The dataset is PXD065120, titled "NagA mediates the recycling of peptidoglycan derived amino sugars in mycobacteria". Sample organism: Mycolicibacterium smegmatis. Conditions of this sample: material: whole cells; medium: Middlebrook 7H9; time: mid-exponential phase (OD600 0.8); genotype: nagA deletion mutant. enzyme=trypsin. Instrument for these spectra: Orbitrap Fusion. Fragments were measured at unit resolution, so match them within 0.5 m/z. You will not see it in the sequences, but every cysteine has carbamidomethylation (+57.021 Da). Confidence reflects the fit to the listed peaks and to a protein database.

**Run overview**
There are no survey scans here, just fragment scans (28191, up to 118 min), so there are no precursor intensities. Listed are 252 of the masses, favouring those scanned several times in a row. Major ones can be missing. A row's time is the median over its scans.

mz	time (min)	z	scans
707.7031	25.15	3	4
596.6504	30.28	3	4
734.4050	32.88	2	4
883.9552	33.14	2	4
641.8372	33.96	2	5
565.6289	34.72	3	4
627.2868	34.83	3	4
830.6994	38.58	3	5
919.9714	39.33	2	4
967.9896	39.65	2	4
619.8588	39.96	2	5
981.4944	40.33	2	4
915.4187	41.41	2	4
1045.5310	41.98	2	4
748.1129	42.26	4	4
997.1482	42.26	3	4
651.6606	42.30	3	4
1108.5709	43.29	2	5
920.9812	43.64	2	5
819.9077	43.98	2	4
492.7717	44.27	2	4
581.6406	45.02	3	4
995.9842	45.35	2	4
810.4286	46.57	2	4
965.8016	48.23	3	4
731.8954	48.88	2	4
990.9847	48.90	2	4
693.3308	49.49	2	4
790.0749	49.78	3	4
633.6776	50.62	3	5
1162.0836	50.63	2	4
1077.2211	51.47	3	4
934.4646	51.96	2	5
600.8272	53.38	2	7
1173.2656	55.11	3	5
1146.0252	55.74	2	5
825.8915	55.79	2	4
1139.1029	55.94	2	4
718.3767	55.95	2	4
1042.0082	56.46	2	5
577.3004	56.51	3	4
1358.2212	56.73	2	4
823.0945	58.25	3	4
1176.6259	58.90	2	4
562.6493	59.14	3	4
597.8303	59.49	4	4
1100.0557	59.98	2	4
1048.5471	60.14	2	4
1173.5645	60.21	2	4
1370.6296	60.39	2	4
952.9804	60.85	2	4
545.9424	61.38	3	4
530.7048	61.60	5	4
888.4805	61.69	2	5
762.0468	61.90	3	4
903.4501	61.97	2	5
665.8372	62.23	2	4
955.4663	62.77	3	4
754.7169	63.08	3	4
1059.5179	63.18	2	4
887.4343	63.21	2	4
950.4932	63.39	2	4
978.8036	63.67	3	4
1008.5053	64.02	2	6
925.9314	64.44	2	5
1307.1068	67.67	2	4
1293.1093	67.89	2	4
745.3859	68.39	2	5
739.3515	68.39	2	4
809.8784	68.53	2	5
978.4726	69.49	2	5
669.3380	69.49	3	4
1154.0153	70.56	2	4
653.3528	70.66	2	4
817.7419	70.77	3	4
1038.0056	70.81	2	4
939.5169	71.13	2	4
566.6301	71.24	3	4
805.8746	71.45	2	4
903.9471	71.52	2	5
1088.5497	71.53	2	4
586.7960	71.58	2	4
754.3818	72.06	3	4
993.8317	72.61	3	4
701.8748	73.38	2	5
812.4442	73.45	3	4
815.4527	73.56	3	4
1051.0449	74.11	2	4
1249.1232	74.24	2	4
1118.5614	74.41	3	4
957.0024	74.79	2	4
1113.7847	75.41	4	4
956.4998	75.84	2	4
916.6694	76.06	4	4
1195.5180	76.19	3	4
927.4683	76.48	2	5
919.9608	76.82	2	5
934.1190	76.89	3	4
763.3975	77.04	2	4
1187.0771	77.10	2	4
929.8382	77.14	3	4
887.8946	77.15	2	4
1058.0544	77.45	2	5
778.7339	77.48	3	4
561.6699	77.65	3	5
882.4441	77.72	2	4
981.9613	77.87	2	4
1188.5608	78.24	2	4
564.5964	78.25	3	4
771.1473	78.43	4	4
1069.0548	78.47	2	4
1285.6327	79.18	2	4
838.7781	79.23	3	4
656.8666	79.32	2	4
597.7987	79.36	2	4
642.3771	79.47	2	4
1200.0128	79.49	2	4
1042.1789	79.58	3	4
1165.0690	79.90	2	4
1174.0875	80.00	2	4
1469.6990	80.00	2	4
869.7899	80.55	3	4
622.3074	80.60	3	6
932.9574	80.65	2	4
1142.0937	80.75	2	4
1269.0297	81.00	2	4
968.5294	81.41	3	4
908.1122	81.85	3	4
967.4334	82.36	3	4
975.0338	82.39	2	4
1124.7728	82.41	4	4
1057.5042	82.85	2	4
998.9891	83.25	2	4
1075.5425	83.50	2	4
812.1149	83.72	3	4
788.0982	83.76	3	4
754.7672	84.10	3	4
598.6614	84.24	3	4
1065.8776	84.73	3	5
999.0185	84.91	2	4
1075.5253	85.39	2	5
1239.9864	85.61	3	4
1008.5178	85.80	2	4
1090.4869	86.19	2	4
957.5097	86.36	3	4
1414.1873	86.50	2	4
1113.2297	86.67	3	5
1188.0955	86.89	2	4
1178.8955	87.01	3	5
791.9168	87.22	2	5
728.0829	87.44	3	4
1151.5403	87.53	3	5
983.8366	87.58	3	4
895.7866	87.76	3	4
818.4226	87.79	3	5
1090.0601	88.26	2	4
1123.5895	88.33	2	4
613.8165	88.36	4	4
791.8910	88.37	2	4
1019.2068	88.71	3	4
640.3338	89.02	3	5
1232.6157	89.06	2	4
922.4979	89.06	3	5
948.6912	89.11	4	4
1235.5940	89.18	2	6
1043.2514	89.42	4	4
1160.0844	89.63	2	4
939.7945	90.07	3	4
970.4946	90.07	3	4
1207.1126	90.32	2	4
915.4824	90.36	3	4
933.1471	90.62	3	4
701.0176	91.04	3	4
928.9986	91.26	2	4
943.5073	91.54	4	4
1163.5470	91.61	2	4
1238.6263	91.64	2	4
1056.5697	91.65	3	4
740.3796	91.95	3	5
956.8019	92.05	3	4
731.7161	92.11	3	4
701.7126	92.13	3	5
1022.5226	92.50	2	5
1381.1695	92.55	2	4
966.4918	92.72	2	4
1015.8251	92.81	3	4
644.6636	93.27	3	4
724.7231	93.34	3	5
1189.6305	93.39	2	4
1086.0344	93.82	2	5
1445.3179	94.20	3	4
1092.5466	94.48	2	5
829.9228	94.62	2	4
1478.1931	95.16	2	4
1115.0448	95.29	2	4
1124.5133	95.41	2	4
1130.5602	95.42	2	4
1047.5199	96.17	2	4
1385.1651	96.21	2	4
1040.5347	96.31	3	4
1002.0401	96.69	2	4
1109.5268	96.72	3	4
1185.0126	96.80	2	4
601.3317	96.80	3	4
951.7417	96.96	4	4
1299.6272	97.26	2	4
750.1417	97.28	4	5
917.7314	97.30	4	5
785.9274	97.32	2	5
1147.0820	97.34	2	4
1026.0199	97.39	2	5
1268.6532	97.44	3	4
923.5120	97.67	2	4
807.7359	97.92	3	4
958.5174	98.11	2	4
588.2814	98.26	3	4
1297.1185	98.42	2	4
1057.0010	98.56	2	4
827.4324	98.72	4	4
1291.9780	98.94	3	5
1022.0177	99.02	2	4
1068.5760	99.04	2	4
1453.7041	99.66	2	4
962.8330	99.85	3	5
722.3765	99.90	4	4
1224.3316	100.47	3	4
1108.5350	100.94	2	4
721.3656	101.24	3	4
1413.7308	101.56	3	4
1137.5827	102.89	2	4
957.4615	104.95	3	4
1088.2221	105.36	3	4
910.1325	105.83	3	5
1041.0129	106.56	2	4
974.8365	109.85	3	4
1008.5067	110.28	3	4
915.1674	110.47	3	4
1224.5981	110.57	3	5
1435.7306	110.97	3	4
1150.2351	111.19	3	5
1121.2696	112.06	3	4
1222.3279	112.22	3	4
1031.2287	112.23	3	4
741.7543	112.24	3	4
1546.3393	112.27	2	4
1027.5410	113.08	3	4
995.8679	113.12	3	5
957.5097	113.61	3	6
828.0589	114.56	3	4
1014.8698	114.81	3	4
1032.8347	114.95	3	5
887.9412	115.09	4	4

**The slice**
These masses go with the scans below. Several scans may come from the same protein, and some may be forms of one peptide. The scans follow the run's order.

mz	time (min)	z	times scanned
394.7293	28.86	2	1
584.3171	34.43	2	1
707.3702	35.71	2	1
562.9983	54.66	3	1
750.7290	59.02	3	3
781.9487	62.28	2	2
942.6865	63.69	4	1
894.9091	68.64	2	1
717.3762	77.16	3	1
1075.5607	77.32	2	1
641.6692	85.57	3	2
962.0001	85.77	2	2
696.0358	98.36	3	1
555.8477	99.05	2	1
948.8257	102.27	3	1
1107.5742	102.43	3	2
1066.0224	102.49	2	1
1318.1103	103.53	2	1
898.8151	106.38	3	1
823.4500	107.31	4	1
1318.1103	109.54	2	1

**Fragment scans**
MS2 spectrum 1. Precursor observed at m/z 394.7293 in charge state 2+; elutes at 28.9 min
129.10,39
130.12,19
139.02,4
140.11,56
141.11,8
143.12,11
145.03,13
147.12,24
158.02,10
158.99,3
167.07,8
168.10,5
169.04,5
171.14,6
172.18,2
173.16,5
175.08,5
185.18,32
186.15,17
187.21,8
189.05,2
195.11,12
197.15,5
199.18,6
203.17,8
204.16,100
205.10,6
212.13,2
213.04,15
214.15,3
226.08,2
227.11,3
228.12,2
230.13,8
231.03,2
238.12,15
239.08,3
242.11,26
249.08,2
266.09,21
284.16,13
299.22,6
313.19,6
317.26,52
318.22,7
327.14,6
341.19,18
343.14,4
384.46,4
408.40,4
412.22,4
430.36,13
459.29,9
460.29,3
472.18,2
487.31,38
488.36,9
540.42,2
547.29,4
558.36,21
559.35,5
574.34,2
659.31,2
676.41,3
Peptide candidates:
1) ETAGLLGK, 99%
Ions assigned: 129.10: y1-18, 147.12: y1, 203.17: a2, 204.16: y2, 213.04: b2-18, 284.16: b3-18, 299.22: y3-18, 317.26: y3, 341.19: b4-18, 430.36: y4, 487.31: y5, 488.36: y5 13C, 558.36: y6, 559.35: y6 13C

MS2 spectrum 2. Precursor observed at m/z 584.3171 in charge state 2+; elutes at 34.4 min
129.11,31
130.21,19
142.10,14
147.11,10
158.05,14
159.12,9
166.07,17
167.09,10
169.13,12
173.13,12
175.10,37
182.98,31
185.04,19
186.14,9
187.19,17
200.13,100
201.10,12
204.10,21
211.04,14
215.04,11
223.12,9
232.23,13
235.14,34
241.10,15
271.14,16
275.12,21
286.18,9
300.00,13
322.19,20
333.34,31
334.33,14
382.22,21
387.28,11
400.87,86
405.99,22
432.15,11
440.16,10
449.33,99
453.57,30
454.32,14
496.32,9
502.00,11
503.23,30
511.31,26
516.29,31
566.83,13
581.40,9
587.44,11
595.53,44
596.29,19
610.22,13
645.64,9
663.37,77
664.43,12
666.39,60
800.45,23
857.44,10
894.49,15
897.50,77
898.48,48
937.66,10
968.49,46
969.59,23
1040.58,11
Peptide candidates:
1) AQAPHFEVIR, 99%
Ions assigned: 158.05: y1-17, 175.10: y1, 182.98: b2-17, 200.13: b2, 271.14: b3, 387.28: y3, 400.87: y6^2+, 449.33: y7^2+, 516.29: y4, 663.37: y5, 664.43: y5 13C, 800.45: y6, 897.50: y7, 898.48: y7 13C, 968.49: y8, 969.59: y8 13C

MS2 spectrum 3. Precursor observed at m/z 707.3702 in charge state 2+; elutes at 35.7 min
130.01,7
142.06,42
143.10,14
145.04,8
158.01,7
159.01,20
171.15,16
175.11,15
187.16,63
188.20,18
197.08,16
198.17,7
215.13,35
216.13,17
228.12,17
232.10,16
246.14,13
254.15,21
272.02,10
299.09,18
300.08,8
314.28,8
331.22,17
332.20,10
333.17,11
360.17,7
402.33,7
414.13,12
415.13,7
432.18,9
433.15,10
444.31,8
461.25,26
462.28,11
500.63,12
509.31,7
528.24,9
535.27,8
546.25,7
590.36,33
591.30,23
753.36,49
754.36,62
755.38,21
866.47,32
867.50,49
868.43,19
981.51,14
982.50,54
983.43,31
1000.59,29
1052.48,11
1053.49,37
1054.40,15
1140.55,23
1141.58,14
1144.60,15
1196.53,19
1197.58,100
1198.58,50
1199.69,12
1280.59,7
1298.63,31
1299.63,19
Peptide candidates:
1) AVVGSPTEAAEQVR, 90%
Ions assigned: 158.01: y1-17, 171.15: b2, 175.11: y1, 299.09: a4, 402.33: y3, 414.13: b5, 1000.59: y9, 1140.55: b12, 1141.58: b12 13C, 1144.60: y11

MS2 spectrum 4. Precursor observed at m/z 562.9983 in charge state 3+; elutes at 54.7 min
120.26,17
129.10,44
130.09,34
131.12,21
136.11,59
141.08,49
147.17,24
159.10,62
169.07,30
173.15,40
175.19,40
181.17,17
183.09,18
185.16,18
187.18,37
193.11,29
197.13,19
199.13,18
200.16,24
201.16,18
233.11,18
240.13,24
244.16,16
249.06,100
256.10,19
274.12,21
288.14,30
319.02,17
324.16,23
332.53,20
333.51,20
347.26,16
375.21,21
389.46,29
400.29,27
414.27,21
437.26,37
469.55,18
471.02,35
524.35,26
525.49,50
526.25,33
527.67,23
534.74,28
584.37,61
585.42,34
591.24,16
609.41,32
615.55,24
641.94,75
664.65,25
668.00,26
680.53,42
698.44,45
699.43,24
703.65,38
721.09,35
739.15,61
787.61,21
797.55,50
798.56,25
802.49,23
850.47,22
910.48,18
Peptide candidates:
1) IPAAWTHLVGIKPQR, 99%
Ions assigned: 159.10: W immonium, 175.19: y1, 183.09: a2, 193.11: b2-18, 389.46: b7^2+, 400.29: y3, 469.55: y12^3+, 525.49: y14^3+, 668.00: y11^2+, 680.53: y6-18, 698.44: y6, 699.43: y6 13C, 703.65: y12^2+, 739.15: y13^2+, 787.61: y14^2+, 797.55: y7, 798.56: y7 13C, 910.48: y8

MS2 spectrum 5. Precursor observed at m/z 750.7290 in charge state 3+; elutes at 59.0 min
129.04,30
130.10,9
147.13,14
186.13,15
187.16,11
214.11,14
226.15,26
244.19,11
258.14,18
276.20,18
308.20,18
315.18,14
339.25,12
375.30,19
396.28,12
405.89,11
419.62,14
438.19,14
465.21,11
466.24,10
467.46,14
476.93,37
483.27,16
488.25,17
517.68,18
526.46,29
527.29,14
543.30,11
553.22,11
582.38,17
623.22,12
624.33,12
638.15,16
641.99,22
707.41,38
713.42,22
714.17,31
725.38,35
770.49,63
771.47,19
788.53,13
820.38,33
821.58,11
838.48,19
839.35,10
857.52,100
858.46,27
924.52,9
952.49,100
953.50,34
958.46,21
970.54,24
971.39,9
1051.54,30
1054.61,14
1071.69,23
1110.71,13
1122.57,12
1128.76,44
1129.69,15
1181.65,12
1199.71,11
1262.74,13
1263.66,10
Peptide candidates:
1) AVHADGSSINVAGTLSGPQLVEK, 99%
Ions assigned: 147.13: y1, 258.14: y2-18, 276.20: y2, 308.20: b3, 375.30: y3, 476.93: b10^2+, 488.25: y4, 526.46: b11^2+, 713.42: y6, 725.38: b8, 770.49: y7, 771.47: y7 13C, 820.38: b9-18, 821.58: b9-18 13C, 838.48: b9, 839.35: b9 13C, 857.52: y8, 858.46: y8 13C, 924.52: a10, 952.49: b10, 953.50: b10 13C, 970.54: y9, 971.39: y9 13C, 1051.54: b11, 1054.61: y10-17, 1071.69: y10, 1110.71: y11-18, 1122.57: b12, 1128.76: y11, 1129.69: y11 13C, 1181.65: y12-18, 1199.71: y12

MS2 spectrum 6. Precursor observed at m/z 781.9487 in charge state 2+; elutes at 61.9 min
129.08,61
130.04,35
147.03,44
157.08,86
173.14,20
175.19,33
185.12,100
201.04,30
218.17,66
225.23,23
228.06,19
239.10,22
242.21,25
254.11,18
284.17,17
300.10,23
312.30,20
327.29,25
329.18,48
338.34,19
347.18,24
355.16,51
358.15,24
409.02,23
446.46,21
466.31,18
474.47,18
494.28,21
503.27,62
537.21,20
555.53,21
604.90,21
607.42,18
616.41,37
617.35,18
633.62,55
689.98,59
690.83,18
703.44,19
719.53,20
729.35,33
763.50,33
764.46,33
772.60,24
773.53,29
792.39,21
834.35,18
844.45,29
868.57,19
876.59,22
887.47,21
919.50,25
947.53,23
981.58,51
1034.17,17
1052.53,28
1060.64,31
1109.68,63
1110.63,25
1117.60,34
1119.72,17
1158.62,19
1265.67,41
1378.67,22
Peptide candidates:
1) ALLGVGAHDIIGVEAK, 99%
Ions assigned: 129.08: y1-18, 147.03: y1, 157.08: a2, 185.12: b2, 218.17: y2, 327.29: a4, 329.18: y3-18, 347.18: y3, 355.16: b4, 474.47: b10^2+, 494.28: b6-17, 503.27: y5, 555.53: y11^2+, 604.90: y12^2+, 616.41: y6, 617.35: y6 13C, 633.62: y13^2+, 689.98: y14^2+, 719.53: b8, 729.35: y7, 834.35: b9, 844.45: y8, 919.50: a10, 947.53: b10, 981.58: y9, 1052.53: y10, 1060.64: b11, 1109.68: y11, 1110.63: y11 13C, 1117.60: b12, 1265.67: y13, 1378.67: y14

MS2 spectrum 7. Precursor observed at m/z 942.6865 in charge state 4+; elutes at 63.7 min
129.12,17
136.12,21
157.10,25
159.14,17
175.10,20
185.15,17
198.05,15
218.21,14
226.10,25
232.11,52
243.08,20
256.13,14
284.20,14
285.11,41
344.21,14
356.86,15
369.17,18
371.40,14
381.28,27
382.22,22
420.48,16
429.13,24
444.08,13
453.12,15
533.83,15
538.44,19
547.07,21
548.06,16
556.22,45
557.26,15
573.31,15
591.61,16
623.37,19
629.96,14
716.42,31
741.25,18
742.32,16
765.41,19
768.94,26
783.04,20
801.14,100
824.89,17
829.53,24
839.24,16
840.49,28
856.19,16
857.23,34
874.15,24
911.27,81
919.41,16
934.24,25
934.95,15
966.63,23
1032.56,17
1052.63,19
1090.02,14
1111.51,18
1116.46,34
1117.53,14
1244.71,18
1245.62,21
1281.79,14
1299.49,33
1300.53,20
Peptide candidates:
1) QNPPHIAVSTTAGTGSETSWAYVITDTSDM[Oxidation]DHPHK, 90%
Ions assigned: 129.12: y1-18, 136.12: Y immonium, 159.14: W immonium, 226.10: b2-17, 243.08: b2, 284.20: y2, 344.21: b6^2+, 381.28: y3, 429.13: b8^2+, 556.22: b5-18, 741.25: b7-17, 824.89: b17^2+, 840.49: b8-17, 857.23: b8, 919.41: b19^2+, 966.63: y16^2+, 1299.49: y11, 1300.53: y11 13C

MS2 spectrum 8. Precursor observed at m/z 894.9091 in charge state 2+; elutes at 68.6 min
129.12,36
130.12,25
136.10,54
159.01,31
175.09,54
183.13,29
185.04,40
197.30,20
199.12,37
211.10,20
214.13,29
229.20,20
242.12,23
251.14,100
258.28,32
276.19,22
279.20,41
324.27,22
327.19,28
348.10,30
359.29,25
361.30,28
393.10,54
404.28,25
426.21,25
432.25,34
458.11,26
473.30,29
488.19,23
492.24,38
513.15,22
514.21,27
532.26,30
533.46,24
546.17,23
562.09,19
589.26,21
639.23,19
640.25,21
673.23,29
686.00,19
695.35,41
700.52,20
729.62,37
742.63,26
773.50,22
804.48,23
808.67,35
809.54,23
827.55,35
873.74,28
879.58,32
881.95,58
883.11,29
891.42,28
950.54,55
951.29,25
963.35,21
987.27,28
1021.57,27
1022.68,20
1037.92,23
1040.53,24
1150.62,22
Peptide candidates:
1) DYNVM[Oxidation]EAAALYQQEK, 99%
Ions assigned: 129.12: y1-18, 136.10: Y immonium, 251.14: a2, 276.19: y2, 279.20: b2, 393.10: b3, 404.28: y3, 492.24: b4, 514.21: y4-18, 532.26: y4, 639.23: b5, 695.35: y5, 808.67: y6, 809.54: y6 13C, 879.58: y7, 950.54: y8, 963.35: b9-18, 1021.57: y9, 1022.68: y9 13C, 1150.62: y10

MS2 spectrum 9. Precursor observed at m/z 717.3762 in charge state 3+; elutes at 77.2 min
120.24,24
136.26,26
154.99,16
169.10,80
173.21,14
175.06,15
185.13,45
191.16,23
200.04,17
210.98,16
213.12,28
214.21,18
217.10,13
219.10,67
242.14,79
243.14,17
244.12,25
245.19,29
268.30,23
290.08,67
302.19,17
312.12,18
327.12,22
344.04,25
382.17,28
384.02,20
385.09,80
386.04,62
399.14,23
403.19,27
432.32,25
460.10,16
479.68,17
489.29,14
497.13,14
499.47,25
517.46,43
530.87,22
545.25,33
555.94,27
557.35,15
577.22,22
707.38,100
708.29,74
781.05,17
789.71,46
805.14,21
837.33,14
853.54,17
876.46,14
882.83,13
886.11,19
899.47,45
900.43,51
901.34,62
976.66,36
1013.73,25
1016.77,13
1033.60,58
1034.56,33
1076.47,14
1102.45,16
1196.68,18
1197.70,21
Peptide candidates:
1) FAALGIPAVNYGPGDPNLAHR, 99%
Ions assigned: 175.06: y1, 191.16: a2, 219.10: b2, 290.08: b3, 312.12: y2, 403.19: b4, 460.10: b5, 517.46: y10^2+, 707.38: y6, 789.71: y15^2+, 976.66: y9, 1033.60: y10, 1034.56: y10 13C, 1196.68: y11

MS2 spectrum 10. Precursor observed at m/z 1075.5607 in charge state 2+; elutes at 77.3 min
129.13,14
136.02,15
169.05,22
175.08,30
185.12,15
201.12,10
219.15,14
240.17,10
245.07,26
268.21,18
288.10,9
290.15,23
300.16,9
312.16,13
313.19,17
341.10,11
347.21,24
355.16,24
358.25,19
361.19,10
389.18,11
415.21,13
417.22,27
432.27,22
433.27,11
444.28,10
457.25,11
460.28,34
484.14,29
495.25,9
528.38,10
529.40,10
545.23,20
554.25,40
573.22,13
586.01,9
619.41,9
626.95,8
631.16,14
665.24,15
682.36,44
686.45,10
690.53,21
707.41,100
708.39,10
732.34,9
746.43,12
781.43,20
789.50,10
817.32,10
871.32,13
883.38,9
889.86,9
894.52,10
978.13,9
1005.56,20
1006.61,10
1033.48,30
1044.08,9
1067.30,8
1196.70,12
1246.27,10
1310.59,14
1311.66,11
Same neutral mass as scan 9, in a different charge state and at about the same time. Shared peaks include scan 9's b3, b5, y1, y2, y6, y10, y11 and y15^2+.
Peptide candidates:
1) FAALGIPAVNYGPGDPNLAHR, 99%
Ions assigned: 136.02: Y immonium, 175.08: y1, 201.12: b2-18, 219.15: b2, 290.15: b3, 312.16: y2, 432.27: a5, 460.28: b5, 573.22: b6, 707.41: y6, 708.39: y6 13C, 789.50: y15^2+, 1033.48: y10, 1196.70: y11, 1310.59: y12

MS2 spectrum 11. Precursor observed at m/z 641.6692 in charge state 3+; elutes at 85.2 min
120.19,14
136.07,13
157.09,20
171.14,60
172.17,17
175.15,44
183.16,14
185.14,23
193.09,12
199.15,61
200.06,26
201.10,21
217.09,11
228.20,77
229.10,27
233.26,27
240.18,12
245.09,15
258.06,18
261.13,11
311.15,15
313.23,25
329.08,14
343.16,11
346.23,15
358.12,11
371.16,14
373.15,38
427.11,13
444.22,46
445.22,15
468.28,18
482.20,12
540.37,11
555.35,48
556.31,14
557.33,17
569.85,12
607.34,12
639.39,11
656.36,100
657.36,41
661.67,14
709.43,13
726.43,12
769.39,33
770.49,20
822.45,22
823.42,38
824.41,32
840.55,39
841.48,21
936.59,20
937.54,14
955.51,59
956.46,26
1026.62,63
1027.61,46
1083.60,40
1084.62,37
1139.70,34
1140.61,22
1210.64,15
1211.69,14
Peptide candidates:
1) GGLIDEQALADAITSGHVR, 99%
Ions assigned: 175.15: y1, 228.20: b3, 313.23: a4 or y9-18^3+, 343.16: y10^3+, 468.28: y4, 555.35: y5, 556.31: y5 13C, 557.33: a6, 639.39: y6-17, 656.36: y6, 657.36: y6 13C, 769.39: y7, 770.49: y7 13C, 840.55: y8, 841.48: y8 13C, 955.51: y9, 956.46: y9 13C, 1026.62: y10, 1027.61: y10 13C, 1083.60: b11, 1139.70: y11, 1140.61: y11 13C, 1210.64: y12, 1211.69: y12 13C

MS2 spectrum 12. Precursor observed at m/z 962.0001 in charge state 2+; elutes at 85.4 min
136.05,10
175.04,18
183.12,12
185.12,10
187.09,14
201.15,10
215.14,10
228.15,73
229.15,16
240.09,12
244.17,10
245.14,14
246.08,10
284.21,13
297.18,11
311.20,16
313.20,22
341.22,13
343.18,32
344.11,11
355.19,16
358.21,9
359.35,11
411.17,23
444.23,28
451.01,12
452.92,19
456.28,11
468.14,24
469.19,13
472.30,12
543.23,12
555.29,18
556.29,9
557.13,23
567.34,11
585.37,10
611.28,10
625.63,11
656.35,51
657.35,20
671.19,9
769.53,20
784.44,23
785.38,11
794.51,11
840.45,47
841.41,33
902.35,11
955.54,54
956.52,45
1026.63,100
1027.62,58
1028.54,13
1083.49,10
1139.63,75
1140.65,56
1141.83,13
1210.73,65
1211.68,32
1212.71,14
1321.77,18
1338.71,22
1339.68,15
Same neutral mass as scan 11, at another charge and at about the same time. Shared peaks include scan 11's y5, y6, y7, y8, y9, y10, y11 and y12.
Peptide candidates:
1) GGLIDEQALADAITSGHVR, 99%
Ions assigned: 175.04: y1, 228.15: b3, 313.20: a4, 341.22: b4, 411.17: y3, 456.28: b5, 468.14: y4, 555.29: y5, 567.34: b6-18, 585.37: b6, 656.35: y6, 657.35: y6 13C, 769.53: y7, 784.44: b8, 785.38: b8 13C, 840.45: y8, 841.41: y8 13C, 955.54: y9, 1026.63: y10, 1027.62: y10 13C, 1083.49: b11, 1139.63: y11, 1140.65: y11 13C, 1210.73: y12, 1211.68: y12 13C, 1338.71: y13, 1339.68: y13 13C

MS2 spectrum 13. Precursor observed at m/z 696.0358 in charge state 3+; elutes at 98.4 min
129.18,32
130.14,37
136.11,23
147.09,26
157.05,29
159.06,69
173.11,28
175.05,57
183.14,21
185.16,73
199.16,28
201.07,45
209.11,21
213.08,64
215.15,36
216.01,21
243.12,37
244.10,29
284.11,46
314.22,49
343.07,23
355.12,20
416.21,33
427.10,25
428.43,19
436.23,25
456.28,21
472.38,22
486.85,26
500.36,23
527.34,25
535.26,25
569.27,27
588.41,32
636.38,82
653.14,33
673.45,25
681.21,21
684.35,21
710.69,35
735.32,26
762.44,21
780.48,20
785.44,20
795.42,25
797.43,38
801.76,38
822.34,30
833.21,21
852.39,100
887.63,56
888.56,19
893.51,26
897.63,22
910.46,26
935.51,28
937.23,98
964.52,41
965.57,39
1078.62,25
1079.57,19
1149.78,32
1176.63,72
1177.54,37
Peptide candidates:
1) IDGGIAGNVIPDAASVTVNFR, 99%
Ions assigned: 157.05: y1-18, 175.05: y1, 201.07: a2, 343.07: b4, 436.23: y3, 456.28: b5, 527.34: b6, 535.26: y4, 636.38: y5, 735.32: y6, 780.48: y15^2+ or b9-17, 797.43: b9, 822.34: y7, 893.51: y8, 910.46: b10, 964.52: y9, 1176.63: y11, 1177.54: y11 13C

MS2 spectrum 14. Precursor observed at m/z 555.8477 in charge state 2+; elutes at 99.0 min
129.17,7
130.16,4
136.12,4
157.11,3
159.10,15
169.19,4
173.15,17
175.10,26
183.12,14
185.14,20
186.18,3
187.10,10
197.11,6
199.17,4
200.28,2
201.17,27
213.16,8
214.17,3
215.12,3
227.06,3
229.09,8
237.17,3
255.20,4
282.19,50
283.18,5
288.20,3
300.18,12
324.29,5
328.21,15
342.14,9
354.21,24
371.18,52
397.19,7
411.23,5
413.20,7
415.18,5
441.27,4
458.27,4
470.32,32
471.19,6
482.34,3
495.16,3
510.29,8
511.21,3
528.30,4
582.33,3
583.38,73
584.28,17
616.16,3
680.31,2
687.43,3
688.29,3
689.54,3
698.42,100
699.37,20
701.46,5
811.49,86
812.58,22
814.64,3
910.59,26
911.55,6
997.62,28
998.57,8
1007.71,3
Peptide candidates:
1) LSVLDLVPVR, 99%
Ions assigned: 157.11: y1-18, 173.15: a2, 175.10: y1, 183.12: b2-18, 201.17: b2, 282.19: b3-18, 300.18: b3, 354.21: y3-17, 371.18: y3, 413.20: b4, 470.32: y4, 471.19: y4 13C, 510.29: b5-18, 511.21: b5-18 13C, 528.30: b5, 583.38: y5, 584.28: y5 13C, 680.31: y6-18, 698.42: y6, 699.37: y6 13C, 811.49: y7, 812.58: y7 13C, 910.59: y8, 911.55: y8 13C, 997.62: y9, 998.57: y9 13C

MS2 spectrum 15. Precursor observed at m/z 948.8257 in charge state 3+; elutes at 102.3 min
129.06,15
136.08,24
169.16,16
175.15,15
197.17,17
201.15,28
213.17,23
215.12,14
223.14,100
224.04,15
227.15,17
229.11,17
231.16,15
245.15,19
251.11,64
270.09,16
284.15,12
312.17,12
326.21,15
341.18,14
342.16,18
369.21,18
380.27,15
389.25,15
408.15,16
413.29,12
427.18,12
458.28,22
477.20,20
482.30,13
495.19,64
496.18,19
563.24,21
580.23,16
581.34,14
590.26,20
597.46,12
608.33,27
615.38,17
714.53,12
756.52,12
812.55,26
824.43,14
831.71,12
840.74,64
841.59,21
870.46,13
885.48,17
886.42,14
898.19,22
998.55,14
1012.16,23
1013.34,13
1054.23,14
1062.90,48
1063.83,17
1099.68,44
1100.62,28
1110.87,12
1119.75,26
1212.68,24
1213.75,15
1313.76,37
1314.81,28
Peptide candidates:
1) SYEDILTEVDGPVLTITINRPEAGNK, 99%
Ions assigned: 136.08: Y immonium, 223.14: a2, 251.11: b2, 380.27: b3, 389.25: y4, 477.20: b4-18, 495.19: b4, 496.18: b4 13C, 590.26: b5-18, 608.33: b5, 615.38: y6, 840.74: y16^2+, 885.48: y8, 898.19: y17^2+, 998.55: y9, 1012.16: y19^2+, 1062.90: y20^2+, 1099.68: y10, 1100.62: y10 13C, 1212.68: y11, 1213.75: y11 13C, 1313.76: y12, 1314.81: y12 13C

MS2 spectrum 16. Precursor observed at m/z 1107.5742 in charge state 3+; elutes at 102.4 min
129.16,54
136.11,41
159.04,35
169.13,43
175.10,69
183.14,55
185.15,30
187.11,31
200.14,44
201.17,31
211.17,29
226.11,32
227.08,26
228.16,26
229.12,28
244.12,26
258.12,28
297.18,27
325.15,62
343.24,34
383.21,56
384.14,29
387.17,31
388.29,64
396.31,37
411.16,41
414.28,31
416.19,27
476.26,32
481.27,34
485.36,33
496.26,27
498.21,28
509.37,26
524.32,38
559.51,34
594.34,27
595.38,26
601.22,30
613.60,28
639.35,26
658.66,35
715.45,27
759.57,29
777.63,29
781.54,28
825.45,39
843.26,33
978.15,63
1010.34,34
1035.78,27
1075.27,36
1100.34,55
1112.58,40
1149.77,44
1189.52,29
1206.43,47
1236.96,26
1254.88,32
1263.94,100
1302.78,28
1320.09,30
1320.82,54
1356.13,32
Peptide candidates:
1) TGQPLNALDLVEDAQTTVLTPQGDAVVADGRR, 90%
Ions assigned: 159.04: b2, 175.10: y1, 388.29: y3, 594.34: b6-17, 777.63: y15^2+, 978.15: y19^2+, 1035.78: y20^2+, 1100.34: y21^2+, 1149.77: y22^2+, 1206.43: y23^2+, 1263.94: y24^2+, 1320.09: y25^2+, 1356.13: y26^2+

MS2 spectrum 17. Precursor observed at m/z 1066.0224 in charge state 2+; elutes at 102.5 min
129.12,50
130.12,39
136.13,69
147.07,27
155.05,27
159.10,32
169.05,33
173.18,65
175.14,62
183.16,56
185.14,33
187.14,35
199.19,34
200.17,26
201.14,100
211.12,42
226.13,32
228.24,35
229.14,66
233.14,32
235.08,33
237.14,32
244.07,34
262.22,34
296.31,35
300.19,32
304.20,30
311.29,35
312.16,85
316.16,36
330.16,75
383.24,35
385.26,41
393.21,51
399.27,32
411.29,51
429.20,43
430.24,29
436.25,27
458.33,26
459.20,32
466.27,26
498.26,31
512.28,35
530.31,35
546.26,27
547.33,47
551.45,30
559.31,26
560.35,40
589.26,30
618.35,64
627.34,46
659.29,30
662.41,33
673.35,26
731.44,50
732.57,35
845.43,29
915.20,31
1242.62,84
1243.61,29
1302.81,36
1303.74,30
Peptide candidates:
1) EVTVESMIPVVNHAINESY, 90%
Ions assigned: 136.13: Y immonium, 201.14: a2, 211.12: b2-18, 229.14: b2, 312.16: b3-18, 330.16: b3, 411.29: b4-18, 429.20: b4, 512.28: y4, 627.34: b6-18, 1242.62: y11, 1243.61: y11 13C

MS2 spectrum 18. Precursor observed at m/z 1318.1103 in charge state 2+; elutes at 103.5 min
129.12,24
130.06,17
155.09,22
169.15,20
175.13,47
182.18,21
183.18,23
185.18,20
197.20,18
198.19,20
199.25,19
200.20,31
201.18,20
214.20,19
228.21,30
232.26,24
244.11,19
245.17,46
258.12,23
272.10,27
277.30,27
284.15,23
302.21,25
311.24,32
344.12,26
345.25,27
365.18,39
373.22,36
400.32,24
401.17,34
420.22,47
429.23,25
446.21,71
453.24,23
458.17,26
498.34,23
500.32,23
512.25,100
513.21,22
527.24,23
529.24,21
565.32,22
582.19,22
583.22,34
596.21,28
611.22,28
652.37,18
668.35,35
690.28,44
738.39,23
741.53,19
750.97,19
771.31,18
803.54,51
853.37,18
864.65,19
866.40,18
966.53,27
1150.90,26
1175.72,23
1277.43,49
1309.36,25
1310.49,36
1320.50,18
Peptide candidates:
1) QVGPM[Oxidation]VGSFDAGYGTWYLEDTIGR, 90%
Ions assigned: 175.13: y1, 200.20: a2, 214.20: y2-18, 228.21: b2, 232.26: y2, 345.25: y3, 365.18: b4-17, 429.23: y4-17, 446.21: y4, 512.25: b5-17, 513.21: b5-17 13C, 529.24: b5, 611.22: b6-17, 668.35: b7-17, 690.28: y6, 803.54: y7, 966.53: y8, 1309.36: p-18^2+, 1310.49: y11

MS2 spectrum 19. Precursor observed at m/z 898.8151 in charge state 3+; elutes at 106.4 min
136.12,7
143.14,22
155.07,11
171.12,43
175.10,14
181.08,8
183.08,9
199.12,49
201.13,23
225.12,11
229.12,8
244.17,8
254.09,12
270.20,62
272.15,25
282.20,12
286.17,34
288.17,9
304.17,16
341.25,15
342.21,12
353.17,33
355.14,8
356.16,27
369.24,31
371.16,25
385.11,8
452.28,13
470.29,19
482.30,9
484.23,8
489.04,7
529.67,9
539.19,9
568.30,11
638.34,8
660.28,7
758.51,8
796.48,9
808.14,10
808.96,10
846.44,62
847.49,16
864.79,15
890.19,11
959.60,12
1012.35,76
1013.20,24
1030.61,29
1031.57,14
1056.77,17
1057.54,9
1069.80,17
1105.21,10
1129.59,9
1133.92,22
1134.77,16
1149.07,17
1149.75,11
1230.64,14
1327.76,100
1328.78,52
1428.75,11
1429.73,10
Peptide candidates:
1) GLDLSADPIALTAALVDIPSVSRDER, 90%
Ions assigned: 143.14: a2, 171.12: b2, 175.10: y1, 286.17: b3, 288.17: y4^2+, 304.17: y2, 371.16: a4, 385.11: b8^2+, 539.19: b6-18, 1012.35: y19^2+, 1069.80: y20^2+, 1105.21: y21^2+, 1129.59: b23-18^2+, 1149.07: y22^2+, 1149.75: b12-18

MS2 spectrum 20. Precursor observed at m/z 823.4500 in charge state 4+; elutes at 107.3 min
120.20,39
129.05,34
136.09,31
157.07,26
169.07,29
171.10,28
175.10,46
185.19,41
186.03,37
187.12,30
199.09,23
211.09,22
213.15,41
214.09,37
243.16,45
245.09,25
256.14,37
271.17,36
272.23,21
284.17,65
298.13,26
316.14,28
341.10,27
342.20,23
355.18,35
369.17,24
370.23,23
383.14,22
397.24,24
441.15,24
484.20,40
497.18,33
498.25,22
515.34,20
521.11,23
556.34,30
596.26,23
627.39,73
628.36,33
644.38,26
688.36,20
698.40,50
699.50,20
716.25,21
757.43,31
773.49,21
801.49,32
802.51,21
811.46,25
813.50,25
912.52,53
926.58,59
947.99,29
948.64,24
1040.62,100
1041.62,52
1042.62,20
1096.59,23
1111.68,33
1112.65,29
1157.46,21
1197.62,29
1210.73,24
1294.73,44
Peptide candidates:
1) LALAGEFVPDAVNVGGGVVGEEVAPWLELVRK, 90%
Ions assigned: 120.20: F immonium, 129.05: y1-18, 157.07: a2, 185.19: b2, 298.13: b3, 369.17: b4, 515.34: y4, 521.11: y8^2+, 556.34: y9^2+, 644.38: y5, 757.43: y6, 773.49: a8, 801.49: b8, 802.51: b8 13C, 947.99: y18^2+, 1040.62: y8, 1041.62: y8 13C, 1111.68: y9, 1112.65: y9 13C, 1197.62: y23^2+, 1210.73: y10

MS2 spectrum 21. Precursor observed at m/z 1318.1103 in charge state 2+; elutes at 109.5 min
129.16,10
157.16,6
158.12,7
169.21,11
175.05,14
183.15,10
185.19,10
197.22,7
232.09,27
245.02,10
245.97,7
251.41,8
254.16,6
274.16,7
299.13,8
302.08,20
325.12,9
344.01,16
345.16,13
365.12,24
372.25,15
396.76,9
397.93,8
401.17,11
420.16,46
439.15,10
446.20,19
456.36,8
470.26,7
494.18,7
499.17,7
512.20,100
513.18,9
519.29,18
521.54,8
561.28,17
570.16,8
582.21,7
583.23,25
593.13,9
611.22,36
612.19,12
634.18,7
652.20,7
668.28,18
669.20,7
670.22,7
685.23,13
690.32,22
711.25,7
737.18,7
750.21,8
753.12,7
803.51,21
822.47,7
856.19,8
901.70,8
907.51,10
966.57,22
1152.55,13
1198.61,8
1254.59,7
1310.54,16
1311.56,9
The same precursor as scan 18, but 6 min later. Recurring here: that scan's y1, y2, y3, y4, y6, y7, y8 and y11.
Peptide candidates:
1) QVGPM[Oxidation]VGSFDAGYGTWYLEDTIGR, 99%
Ions assigned: 157.16: y1-18, 158.12: y1-17, 175.05: y1, 232.09: y2, 345.16: y3, 365.12: b4-17, 446.20: y4, 512.20: b5-17, 513.18: b5-17 13C, 561.28: y5, 611.22: b6-17, 612.19: b6-17 13C, 668.28: b7-17, 669.20: b7-17 13C, 685.23: b7, 690.32: y6, 803.51: y7, 966.57: y8, 1152.55: y9, 1310.54: y11, 1311.56: y11 13C

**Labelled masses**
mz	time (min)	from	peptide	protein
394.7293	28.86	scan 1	ETAGLLGK	serA
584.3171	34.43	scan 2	AQAPHFEVIR	dapE
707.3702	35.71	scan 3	AVVGSPTEAAEQVR	Luciferase-like monooxygenase (I7GDC7)
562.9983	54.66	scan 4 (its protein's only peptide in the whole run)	IPAAWTHLVGIKPQR	amidase (A0R0S6) (rests on one peptide)
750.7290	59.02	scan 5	AVHADGSSINVAGTLSGPQLVEK	serA
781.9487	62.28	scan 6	ALLGVGAHDIIGVEAK	Methanol:N,N-dimethyl-4-nitrosoaniline oxidoreductase (I7GAD7)
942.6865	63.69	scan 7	QNPPHIAVSTTAGTGSETSWAYVITDTSDM[Oxidation]DHPHK	Methanol:N,N-dimethyl-4-nitrosoaniline oxidoreductase (I7GAD7)
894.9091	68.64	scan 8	DYNVM[Oxidation]EAAALYQQEK	Methanol:N,N-dimethyl-4-nitrosoaniline oxidoreductase (I7GAD7)
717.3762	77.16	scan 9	FAALGIPAVNYGPGDPNLAHR	dapE
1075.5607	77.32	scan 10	FAALGIPAVNYGPGDPNLAHR	dapE
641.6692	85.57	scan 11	GGLIDEQALADAITSGHVR	serA
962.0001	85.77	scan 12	GGLIDEQALADAITSGHVR	serA
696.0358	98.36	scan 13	IDGGIAGNVIPDAASVTVNFR	dapE
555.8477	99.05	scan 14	LSVLDLVPVR	Luciferase-like monooxygenase (I7GDC7)
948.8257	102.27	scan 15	SYEDILTEVDGPVLTITINRPEAGNK	1,4-Dihydroxy-2-naphthoate synthase (I7FP41)
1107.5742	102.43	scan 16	TGQPLNALDLVEDAQTTVLTPQGDAVVADGRR	Luciferase-like monooxygenase (I7GDC7)
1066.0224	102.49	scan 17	EVTVESMIPVVNHAINESY	Methanol:N,N-dimethyl-4-nitrosoaniline oxidoreductase (I7GAD7)
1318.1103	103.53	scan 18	QVGPM[Oxidation]VGSFDAGYGTWYLEDTIGR	1,4-Dihydroxy-2-naphthoate synthase (I7FP41)
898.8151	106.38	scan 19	GLDLSADPIALTAALVDIPSVSRDER	dapE
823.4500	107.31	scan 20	LALAGEFVPDAVNVGGGVVGEEVAPWLELVRK	serA
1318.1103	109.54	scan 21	QVGPM[Oxidation]VGSFDAGYGTWYLEDTIGR	1,4-Dihydroxy-2-naphthoate synthase (I7FP41)

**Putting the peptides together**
- Scans 1, 5, 11, 12 and 20: 4 peptides of D-3-phosphoglycerate dehydrogenase (serA, I7FJ29). These scans cover residues 208-215, 233-251, 301-332 and 416-438 of its 528 residues.
- Scans 2, 9, 10, 13 and 19: 4 peptides of Succinyl-diaminopimelate desuccinylase (dapE, A0R2G4). These scans cover residues 2-27, 39-48, 226-246 and 312-332 of its 355 residues.
- Scans 3, 14 and 16: 3 peptides of Luciferase-like monooxygenase (MSMEI_4902, I7GDC7). These scans cover residues 3-12, 260-291 and 293-306 of its 349 residues.
- Scans 6, 7, 8 and 17: 4 peptides of Methanol:N,N-dimethyl-4-nitrosoaniline oxidoreductase (MSMEI_6081, I7GAD7). These scans cover residues 22-37, 83-97, 140-174 and 405-423 of its 423 residues.
- Scans 15, 18 and 21: 2 peptides of 1,4-Dihydroxy-2-naphthoate synthase (MSMEI_4015, I7FP41). These scans cover residues 2-27 and 128-151 of its 258 residues.